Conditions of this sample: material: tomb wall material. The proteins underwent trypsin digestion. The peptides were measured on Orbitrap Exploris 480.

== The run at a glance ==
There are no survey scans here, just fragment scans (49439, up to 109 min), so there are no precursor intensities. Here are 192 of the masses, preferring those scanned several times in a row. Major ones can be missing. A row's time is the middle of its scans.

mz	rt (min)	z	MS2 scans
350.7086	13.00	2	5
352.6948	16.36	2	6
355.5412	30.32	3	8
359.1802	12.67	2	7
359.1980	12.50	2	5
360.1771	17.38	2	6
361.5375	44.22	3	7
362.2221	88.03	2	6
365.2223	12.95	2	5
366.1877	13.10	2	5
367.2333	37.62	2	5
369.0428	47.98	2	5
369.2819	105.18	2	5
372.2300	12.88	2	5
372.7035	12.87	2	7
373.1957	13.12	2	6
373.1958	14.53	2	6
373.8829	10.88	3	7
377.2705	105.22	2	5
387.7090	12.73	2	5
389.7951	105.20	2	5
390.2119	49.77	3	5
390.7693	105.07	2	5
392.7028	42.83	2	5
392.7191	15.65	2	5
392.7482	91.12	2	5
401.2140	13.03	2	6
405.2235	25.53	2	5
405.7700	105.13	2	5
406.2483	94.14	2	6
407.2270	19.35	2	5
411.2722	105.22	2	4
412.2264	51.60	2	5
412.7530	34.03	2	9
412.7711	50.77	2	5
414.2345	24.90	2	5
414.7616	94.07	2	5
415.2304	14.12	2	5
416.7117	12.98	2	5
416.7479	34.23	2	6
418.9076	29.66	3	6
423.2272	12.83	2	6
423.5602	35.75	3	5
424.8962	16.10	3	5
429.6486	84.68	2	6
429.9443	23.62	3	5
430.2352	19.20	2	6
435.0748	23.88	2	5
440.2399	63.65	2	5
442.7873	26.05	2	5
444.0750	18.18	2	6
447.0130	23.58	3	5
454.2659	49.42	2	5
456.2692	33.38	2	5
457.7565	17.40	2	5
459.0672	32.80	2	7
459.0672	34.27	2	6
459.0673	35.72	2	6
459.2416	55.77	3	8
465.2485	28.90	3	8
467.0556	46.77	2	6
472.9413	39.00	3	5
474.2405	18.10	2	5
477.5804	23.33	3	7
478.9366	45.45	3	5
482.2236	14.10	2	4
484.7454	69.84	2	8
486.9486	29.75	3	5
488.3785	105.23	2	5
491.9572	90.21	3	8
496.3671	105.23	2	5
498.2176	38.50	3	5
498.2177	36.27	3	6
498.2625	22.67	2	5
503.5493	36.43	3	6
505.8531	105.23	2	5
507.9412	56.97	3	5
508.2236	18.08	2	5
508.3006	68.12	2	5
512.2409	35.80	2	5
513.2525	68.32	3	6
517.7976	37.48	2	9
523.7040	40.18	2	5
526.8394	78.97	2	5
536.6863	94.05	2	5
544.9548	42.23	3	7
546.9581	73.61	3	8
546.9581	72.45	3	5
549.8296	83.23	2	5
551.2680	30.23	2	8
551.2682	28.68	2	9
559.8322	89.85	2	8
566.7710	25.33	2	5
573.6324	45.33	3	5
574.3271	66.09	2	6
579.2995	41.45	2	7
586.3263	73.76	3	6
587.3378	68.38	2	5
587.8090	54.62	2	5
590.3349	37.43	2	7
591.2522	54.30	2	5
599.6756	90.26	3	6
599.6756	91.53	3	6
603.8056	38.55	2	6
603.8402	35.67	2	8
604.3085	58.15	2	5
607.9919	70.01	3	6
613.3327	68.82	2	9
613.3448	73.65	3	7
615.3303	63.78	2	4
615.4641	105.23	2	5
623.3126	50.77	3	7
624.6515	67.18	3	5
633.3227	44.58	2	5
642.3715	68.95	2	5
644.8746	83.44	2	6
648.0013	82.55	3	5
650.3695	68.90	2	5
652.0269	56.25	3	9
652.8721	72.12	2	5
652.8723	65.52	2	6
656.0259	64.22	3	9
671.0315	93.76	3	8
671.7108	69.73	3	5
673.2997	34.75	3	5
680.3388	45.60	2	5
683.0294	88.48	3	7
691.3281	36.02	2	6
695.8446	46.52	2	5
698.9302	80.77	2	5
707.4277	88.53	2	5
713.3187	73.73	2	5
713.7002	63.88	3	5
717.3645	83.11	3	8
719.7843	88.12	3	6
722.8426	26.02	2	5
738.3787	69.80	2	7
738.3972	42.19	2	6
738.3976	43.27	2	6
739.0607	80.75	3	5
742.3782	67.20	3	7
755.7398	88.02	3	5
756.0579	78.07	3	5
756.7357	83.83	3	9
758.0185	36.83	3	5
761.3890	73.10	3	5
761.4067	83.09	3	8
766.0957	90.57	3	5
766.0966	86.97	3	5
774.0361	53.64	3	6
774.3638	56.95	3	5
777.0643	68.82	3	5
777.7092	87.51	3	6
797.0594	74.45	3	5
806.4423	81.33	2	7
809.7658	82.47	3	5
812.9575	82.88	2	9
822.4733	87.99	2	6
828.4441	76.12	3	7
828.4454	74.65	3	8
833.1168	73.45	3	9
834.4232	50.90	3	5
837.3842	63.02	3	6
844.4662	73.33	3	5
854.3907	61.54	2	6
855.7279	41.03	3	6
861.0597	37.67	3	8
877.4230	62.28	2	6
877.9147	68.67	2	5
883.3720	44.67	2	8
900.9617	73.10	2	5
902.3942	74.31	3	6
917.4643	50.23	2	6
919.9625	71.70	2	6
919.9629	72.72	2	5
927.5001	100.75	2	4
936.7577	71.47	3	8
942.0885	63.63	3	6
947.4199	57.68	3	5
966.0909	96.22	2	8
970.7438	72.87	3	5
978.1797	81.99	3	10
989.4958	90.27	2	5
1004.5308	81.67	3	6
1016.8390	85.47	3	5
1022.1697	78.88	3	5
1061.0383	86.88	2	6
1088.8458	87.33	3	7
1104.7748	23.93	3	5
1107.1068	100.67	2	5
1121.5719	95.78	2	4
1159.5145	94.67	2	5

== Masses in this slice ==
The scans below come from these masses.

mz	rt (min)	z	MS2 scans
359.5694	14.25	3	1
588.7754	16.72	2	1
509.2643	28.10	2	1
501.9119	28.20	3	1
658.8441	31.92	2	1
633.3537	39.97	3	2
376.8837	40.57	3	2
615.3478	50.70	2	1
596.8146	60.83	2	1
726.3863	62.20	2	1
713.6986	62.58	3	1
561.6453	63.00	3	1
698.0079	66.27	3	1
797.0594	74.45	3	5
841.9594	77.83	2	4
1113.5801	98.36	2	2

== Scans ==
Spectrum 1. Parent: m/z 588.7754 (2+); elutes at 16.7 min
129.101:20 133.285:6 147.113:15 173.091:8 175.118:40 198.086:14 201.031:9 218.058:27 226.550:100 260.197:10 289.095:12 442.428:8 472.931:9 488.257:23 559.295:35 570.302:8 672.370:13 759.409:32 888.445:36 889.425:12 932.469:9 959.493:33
What each peak is: 175.118 is y1; 488.257 is y5; 559.295 is y6; 672.370 is y7; 759.409 is y8; 888.445 is y9; 959.493 is y10; 218.058 is b2; 289.095 is b3
First choice: GC[Carbamidomethyl]AESLAGQGAR (confident)

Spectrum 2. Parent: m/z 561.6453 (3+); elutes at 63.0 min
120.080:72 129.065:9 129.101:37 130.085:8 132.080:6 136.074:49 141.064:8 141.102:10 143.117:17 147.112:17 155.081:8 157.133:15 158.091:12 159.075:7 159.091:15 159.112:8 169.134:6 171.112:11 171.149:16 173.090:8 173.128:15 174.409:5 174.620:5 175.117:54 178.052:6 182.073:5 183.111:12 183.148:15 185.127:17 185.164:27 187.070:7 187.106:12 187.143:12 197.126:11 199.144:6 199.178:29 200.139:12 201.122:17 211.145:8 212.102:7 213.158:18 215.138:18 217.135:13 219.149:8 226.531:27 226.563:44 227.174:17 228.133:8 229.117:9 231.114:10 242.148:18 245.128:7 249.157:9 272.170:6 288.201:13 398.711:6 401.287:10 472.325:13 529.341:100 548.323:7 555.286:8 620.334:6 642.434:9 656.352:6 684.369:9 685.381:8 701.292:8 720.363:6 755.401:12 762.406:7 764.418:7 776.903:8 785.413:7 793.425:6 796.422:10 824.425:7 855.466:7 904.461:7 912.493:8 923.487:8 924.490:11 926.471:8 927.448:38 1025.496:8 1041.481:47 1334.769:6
What each peak is: 175.117 is y1; 288.201 is y2; 401.287 is y3; 472.325 is y4; 529.341 is y5; 642.434 is y6; 785.413 is y15++; 227.174 is b2; 684.369 is b6; 755.401 is b7; 927.448 is b9; 1041.481 is b10; 158.091 is y1-NH3; 720.363 is y14-NH3++; 776.903 is y15-NH3++; 199.178 is a2; 242.148 is int IGA
First choice: LLDEGRAGDNIGALLR (confident)

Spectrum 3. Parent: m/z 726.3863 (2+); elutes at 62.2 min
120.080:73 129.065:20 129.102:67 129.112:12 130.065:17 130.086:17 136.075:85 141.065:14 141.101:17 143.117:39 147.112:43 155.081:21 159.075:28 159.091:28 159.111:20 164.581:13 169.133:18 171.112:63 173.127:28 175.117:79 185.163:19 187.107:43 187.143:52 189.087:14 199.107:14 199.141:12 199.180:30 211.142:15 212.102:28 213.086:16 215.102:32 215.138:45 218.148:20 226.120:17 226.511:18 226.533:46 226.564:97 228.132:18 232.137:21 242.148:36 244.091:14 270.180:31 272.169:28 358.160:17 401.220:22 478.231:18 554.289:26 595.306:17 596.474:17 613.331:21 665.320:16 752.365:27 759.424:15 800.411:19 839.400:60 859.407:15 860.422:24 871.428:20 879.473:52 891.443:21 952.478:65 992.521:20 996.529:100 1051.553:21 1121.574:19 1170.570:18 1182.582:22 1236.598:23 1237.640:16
What each peak is: 175.117 is y1; 752.365 is y7; 839.400 is y8; 952.478 is y9; 1051.553 is y10; 1182.582 is y11; 171.112 is b2; 270.180 is b3; 401.220 is b4; 143.117 is a2; 129.112 is imm R; 136.075 is imm Y
First choice: VAVMVLSYAGQSAR (confident)

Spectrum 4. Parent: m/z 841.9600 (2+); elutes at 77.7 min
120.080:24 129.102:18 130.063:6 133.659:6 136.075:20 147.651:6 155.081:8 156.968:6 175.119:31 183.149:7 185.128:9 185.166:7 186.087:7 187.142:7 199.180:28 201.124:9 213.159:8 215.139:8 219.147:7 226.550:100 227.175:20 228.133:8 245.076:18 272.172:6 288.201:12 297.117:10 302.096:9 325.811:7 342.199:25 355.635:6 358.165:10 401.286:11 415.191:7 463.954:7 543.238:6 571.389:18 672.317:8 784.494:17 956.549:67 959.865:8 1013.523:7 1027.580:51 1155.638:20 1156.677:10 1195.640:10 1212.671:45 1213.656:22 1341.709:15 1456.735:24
What each peak is: 175.119 is y1; 288.201 is y2; 401.286 is y3; 571.389 is y5; 784.494 is y7; 956.549 is y9; 1027.580 is y10; 1155.638 is y11; 1212.671 is y12; 227.175 is b2; 342.199 is b3; 1195.640 is y12-NH3; 199.180 is a2; 186.087 is int QG
First choice: LLDQGQAGDNVGLLLR via the M+1 peak (probable)

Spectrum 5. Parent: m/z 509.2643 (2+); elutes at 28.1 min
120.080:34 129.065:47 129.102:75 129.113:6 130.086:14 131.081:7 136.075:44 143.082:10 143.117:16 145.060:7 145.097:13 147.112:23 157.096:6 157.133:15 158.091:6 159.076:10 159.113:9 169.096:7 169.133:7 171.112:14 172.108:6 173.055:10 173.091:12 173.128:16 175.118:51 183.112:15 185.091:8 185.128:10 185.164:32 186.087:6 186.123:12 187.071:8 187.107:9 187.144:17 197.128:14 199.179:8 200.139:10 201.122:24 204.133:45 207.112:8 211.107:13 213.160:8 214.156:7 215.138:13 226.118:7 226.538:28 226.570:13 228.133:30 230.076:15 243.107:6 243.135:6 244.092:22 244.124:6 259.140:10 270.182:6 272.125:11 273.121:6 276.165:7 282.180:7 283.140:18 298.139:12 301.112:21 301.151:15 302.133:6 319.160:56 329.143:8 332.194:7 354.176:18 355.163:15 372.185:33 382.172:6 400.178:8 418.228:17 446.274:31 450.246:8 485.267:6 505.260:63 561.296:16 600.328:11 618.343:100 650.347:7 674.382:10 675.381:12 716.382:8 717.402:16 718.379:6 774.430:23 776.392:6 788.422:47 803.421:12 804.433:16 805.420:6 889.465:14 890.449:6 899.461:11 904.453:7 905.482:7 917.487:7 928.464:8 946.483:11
What each peak is: 147.112 is y1; 204.133 is y2; 319.160 is y3; 418.228 is y4; 505.260 is y5; 618.343 is y6; 717.402 is y7; 774.430 is y8; 889.465 is y9; 946.483 is y10; 129.065 is b2; 244.092 is b3; 301.112 is b4; 400.178 is b5; 129.102 is y1-H2O; 130.086 is y1-NH3; 186.123 is y2-H2O; 187.107 is y2-NH3; 301.151 is y3-H2O; 302.133 is y3-NH3; 600.328 is y6-H2O; 928.464 is y10-H2O; 382.172 is b5-H2O; 372.185 is a5; 230.076 is int GDG; 270.182 is int GVL; 272.125 is int DGV; 329.143 is int GDGV
First choice: AGDGVLSVDGK (confident)

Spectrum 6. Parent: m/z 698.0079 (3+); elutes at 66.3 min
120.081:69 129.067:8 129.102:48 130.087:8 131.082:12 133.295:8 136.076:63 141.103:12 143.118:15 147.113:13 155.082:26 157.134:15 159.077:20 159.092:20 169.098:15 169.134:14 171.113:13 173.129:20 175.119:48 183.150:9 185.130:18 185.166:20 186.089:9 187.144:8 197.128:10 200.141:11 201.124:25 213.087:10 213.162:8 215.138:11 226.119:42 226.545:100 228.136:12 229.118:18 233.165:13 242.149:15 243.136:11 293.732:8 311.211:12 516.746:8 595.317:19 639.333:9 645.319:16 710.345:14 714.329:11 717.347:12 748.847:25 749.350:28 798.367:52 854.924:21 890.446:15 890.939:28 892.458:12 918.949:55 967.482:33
What each peak is: 175.119 is y1; 595.317 is y5; 710.345 is y6; 748.847 is y12++; 798.367 is y13++; 854.924 is y14++; 890.446 is y15++; 918.949 is y16++; 967.482 is y17++; 645.319 is y17+++; 159.077 is b2; 749.350 is b14++; 131.082 is a2; 228.136 is a3; 226.119 is int PGA; 242.149 is int GAL; 136.076 is imm Y; 159.092 is imm W
First choice: GTPGALVAEREWDDYSIGR (confident)

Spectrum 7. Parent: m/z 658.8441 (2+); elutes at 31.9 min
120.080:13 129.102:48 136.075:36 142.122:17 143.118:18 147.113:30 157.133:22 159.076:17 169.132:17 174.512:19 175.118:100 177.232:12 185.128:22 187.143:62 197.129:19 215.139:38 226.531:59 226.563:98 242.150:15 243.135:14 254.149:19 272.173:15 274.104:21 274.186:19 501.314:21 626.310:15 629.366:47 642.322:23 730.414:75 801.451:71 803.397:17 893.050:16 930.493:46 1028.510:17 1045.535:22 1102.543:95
What each peak is: 175.118 is y1; 274.186 is y2; 501.314 is y4; 629.366 is y6; 730.414 is y7; 801.451 is y8; 930.493 is y9; 1045.535 is y10; 1102.543 is y11; 215.139 is b2; 1028.510 is y10-NH3; 197.129 is b2-H2O; 254.149 is b3-H2O; 187.143 is a2; 159.076 is int TG; 274.104 is int TGD
First choice: LTGDEATGANIVR (confident)

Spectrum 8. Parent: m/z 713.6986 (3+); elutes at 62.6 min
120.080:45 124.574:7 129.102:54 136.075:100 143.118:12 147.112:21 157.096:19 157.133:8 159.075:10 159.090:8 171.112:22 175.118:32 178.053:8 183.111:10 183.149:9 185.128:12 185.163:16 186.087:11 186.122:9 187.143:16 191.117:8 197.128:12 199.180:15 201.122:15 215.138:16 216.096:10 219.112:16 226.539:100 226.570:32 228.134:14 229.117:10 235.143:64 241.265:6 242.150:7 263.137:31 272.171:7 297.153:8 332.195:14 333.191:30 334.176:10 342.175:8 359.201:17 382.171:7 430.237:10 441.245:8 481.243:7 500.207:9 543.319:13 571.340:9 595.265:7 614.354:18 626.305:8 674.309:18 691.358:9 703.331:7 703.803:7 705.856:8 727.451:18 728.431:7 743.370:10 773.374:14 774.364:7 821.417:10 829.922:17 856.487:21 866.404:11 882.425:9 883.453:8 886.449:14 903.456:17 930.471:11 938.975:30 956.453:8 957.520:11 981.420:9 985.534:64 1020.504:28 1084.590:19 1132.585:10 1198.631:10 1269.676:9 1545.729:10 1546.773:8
What each peak is: 175.118 is y1; 359.201 is y3; 430.237 is y4; 543.319 is y5; 272.171 is y5++; 956.453 is y18++; 1020.504 is y19++; 228.134 is b2; 342.175 is y3-NH3; 985.534 is b10-NH3; 120.080 is imm F
First choice: VQLGIGVSTFTEM[Oxidation]C[Carbamidomethyl]GLAPSR (possible)

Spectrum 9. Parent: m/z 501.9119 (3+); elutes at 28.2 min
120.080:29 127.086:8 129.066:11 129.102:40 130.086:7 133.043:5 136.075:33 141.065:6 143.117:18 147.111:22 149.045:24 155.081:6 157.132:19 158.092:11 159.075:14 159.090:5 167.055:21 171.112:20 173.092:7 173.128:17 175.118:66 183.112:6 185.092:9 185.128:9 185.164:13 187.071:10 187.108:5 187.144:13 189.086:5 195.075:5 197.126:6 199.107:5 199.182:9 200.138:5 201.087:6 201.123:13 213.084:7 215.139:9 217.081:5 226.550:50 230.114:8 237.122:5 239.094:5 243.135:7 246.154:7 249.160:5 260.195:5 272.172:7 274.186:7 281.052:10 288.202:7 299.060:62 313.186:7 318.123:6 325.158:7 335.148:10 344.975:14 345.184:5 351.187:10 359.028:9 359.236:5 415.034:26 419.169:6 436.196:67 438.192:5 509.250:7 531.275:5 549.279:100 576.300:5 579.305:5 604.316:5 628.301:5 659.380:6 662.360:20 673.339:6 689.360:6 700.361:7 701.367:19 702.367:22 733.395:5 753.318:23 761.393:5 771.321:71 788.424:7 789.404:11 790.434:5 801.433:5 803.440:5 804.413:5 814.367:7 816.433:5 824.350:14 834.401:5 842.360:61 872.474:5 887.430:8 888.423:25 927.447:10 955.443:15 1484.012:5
What each peak is: 175.118 is y1; 335.148 is y2; 436.196 is y3; 549.279 is y4; 662.360 is y5; 733.395 is y6; 187.071 is b2; 771.321 is b7; 842.360 is b8; 955.443 is b9; 158.092 is y1-NH3; 318.123 is y2-NH3; 419.169 is y3-NH3; 325.158 is b3-H2O; 753.318 is b7-H2O; 824.350 is b8-H2O; 159.075 is a2; 814.367 is a8; 927.447 is a9; 133.043 is imm C(cam)
First choice: EGRPSEDAILTC[Carbamidomethyl]R (confident)

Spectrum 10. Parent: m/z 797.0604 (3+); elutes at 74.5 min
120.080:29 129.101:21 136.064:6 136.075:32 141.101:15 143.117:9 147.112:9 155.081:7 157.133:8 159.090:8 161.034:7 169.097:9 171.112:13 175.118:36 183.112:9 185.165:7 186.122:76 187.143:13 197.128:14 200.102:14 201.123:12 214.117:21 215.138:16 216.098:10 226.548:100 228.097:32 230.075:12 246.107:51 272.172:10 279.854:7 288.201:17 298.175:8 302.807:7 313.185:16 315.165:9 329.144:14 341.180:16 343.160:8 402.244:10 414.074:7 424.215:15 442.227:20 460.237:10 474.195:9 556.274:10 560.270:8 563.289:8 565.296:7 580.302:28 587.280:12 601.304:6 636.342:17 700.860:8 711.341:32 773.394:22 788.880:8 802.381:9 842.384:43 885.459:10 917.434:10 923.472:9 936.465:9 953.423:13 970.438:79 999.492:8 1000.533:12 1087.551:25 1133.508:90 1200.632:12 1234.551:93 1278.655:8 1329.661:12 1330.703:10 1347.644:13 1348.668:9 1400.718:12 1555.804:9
What each peak is: 175.118 is y1; 288.201 is y2; 402.244 is y3; 565.296 is y4; 636.342 is y5; 773.394 is y6; 1000.533 is y8; 1087.551 is y9; 1200.632 is y10; 1329.661 is y11; 1400.718 is y12; 700.860 is y12++; 917.434 is y16++; 214.117 is b2; 329.144 is b3; 556.274 is b5; 842.384 is b8; 186.122 is a2; 315.165 is int NLS; 343.160 is int DNL; 442.227 is int VDNL; 136.075 is imm Y
First choice: NVDNLSQAM[Oxidation]AELSNLHAYNLR (confident)

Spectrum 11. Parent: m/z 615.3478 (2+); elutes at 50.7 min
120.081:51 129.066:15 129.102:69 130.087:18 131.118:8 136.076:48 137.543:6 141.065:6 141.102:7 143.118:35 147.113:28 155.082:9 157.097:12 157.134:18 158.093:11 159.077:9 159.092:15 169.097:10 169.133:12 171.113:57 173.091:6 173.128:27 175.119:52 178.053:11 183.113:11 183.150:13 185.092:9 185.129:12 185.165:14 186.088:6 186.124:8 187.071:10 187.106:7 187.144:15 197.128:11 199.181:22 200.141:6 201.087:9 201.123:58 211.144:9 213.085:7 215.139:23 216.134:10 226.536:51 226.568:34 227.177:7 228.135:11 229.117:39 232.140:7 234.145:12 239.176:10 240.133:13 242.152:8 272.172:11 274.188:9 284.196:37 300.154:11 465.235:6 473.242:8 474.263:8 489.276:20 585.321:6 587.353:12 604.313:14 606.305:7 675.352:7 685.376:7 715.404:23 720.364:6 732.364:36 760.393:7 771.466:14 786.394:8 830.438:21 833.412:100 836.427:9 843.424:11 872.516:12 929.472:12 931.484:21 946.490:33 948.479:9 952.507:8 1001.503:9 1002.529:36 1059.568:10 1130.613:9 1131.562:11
What each peak is: 175.119 is y1; 232.140 is y2; 489.276 is y5; 604.313 is y6; 675.352 is y7; 732.364 is y8; 833.412 is y9; 946.490 is y10; 1059.568 is y11; 1130.613 is y12; 171.113 is b2; 284.196 is b3; 158.093 is y1-NH3; 929.472 is y10-NH3; 465.235 is y10-NH3++; 143.118 is a2; 228.135 is int GIG
First choice: VALITGADSGIGR (confident)

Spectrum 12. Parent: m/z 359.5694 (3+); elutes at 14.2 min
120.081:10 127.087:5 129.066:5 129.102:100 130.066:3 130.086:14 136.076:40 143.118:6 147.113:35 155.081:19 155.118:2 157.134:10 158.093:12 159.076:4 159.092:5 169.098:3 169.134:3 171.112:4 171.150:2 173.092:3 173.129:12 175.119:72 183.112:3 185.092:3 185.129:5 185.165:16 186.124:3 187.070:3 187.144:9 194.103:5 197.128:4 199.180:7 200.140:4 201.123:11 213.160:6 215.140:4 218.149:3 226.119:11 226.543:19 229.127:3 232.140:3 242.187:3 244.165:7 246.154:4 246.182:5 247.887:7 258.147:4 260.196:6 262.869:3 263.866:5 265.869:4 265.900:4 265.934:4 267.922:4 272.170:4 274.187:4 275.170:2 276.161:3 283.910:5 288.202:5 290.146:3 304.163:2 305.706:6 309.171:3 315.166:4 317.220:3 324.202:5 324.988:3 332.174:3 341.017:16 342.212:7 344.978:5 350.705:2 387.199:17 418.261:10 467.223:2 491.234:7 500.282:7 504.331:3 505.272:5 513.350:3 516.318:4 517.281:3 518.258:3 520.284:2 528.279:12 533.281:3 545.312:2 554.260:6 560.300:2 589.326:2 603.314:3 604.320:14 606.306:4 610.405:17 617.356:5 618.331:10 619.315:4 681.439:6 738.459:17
What each peak is: 147.113 is y1; 244.165 is y2; 513.350 is y4; 610.405 is y5; 305.706 is y5++; 681.439 is y6; 738.459 is y7; 418.261 is y8++; 242.187 is b2; 129.102 is y1-H2O; 130.086 is y1-NH3
First choice: LKPGAPLRPK (probable)

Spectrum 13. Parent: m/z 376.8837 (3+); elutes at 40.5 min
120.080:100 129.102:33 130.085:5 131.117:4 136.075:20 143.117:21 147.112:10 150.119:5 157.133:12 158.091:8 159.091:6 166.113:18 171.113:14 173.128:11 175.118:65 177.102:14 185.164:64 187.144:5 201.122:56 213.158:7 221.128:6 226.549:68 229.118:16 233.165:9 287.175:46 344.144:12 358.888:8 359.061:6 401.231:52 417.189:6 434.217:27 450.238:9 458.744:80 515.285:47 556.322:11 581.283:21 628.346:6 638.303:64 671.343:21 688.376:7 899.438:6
What each peak is: no ion series assigned
First choice: no confident match

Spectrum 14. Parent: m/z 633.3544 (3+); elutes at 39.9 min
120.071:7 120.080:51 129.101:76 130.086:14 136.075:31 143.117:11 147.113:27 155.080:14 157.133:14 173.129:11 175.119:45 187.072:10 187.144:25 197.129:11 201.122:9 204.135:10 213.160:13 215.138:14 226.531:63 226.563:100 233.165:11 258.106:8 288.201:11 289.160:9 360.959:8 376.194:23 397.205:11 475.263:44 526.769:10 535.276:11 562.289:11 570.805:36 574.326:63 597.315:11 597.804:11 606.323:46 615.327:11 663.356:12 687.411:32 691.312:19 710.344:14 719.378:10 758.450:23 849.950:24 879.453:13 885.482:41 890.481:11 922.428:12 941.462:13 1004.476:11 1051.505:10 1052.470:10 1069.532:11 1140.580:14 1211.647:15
What each peak is: 175.119 is y1; 289.160 is y3; 376.194 is y4; 475.263 is y5; 574.326 is y6; 687.411 is y7; 758.450 is y8; 849.950 is y17++; 885.482 is y18++; 535.276 is b10++; 1140.580 is b11; 570.805 is b11++; 1211.647 is b12; 606.323 is b12++; 526.769 is b10-NH3++; 562.289 is b11-NH3++; 597.315 is b12-H2O++; 597.804 is b12-NH3++
First choice: KASGRPELTEAAIVVSGGR (confident)

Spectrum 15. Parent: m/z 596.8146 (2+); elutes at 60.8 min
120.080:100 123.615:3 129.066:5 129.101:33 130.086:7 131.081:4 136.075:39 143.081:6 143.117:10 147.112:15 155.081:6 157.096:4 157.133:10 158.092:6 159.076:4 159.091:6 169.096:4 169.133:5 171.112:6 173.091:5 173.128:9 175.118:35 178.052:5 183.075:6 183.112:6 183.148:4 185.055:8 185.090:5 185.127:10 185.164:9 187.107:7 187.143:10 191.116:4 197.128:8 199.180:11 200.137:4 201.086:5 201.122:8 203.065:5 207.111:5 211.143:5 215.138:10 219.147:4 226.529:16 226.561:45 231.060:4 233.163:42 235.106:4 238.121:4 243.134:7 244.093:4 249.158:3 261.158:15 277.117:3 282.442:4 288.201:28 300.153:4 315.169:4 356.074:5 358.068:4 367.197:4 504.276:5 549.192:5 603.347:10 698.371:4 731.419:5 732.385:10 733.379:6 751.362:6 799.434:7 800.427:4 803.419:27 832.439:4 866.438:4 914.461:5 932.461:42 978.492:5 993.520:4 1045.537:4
What each peak is: 175.118 is y1; 288.201 is y2; 504.276 is y4; 603.347 is y5; 732.385 is y6; 803.419 is y7; 932.461 is y8; 1045.537 is y9; 261.158 is b2; 158.092 is y1-NH3; 914.461 is y8-H2O; 233.163 is a2; 173.091 is int EA-CO; 173.128 is int VT-CO; 183.075 is int EA-H2O; 183.112 is int VT-H2O; 201.086 is int EA; 201.122 is int VT; 215.138 is int LE-CO; 243.134 is int LE; 300.153 is int AEV; 120.080 is imm F
First choice: FLEAEVTDLR (confident)

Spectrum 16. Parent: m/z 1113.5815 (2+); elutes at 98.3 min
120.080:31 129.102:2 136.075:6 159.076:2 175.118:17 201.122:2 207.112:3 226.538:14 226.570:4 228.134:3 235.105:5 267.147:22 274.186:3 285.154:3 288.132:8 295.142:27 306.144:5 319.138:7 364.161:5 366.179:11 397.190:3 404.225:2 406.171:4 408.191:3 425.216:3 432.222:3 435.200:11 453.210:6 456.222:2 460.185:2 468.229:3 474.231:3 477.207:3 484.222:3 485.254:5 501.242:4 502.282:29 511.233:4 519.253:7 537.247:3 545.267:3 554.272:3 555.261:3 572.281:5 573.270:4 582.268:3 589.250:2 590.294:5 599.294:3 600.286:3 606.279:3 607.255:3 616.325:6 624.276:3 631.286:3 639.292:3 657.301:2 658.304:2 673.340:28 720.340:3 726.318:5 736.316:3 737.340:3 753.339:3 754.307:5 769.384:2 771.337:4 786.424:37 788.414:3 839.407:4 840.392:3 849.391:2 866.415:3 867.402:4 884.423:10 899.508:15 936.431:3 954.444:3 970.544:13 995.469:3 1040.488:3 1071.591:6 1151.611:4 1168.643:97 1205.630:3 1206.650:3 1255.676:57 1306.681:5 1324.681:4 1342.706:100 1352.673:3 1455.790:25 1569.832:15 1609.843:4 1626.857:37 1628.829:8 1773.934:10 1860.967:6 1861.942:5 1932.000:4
What each peak is: 175.118 is y1; 274.186 is y2; 502.282 is y4; 616.325 is y5; 673.340 is y6; 786.424 is y7; 899.508 is y8; 970.544 is y9; 1071.591 is y10; 1168.643 is y11; 1255.676 is y12; 1342.706 is y13; 1455.790 is y14; 1569.832 is y15; 1626.857 is y16; 1773.934 is y17; 1860.967 is y18; 1932.000 is y19; 295.142 is b2; 366.179 is b3; 453.210 is b4; 657.301 is b6; 771.337 is b7; 884.423 is b8; 485.254 is y4-NH3; 599.294 is y5-NH3; 1151.611 is y11-NH3; 1609.843 is y16-NH3; 435.200 is b4-H2O; 582.268 is b5-H2O; 639.292 is b6-H2O; 753.339 is b7-H2O; 754.307 is b7-NH3; 866.415 is b8-H2O; 867.402 is b8-NH3; 1040.488 is b10-H2O; 267.147 is a2; 425.216 is a4; 159.076 is int AS; 201.122 is int LS; 207.112 is int SF-CO; 228.134 is int NL; 235.105 is int SF; 285.154 is int GNL; 288.132 is int FAS-H2O; 306.144 is int FAS; 319.138 is int FGN; 406.171 is int SFGN; 432.222 is int FGNL; 120.080 is imm F
First choice: FFASFGNLSSPTAILGNPMVR (probable)

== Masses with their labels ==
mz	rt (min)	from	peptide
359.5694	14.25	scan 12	LKPGAPLRPK
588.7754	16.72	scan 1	GC[Carbamidomethyl]AESLAGQGAR
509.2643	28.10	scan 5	AGDGVLSVDGK
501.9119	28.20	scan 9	EGRPSEDAILTC[Carbamidomethyl]R
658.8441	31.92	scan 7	LTGDEATGANIVR
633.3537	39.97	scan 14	KASGRPELTEAAIVVSGGR
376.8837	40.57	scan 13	unlabelled
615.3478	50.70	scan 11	VALITGADSGIGR
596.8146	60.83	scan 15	FLEAEVTDLR
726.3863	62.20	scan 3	VAVMVLSYAGQSAR
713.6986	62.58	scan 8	VQLGIGVSTFTEM[Oxidation]C[Carbamidomethyl]GLAPSR (only a guess)
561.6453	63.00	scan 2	LLDEGRAGDNIGALLR
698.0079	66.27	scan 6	GTPGALVAEREWDDYSIGR
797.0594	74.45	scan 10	NVDNLSQAM[Oxidation]AELSNLHAYNLR
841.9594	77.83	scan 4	LLDQGQAGDNVGLLLR via the M+1 peak
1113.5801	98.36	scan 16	FFASFGNLSSPTAILGNPMVR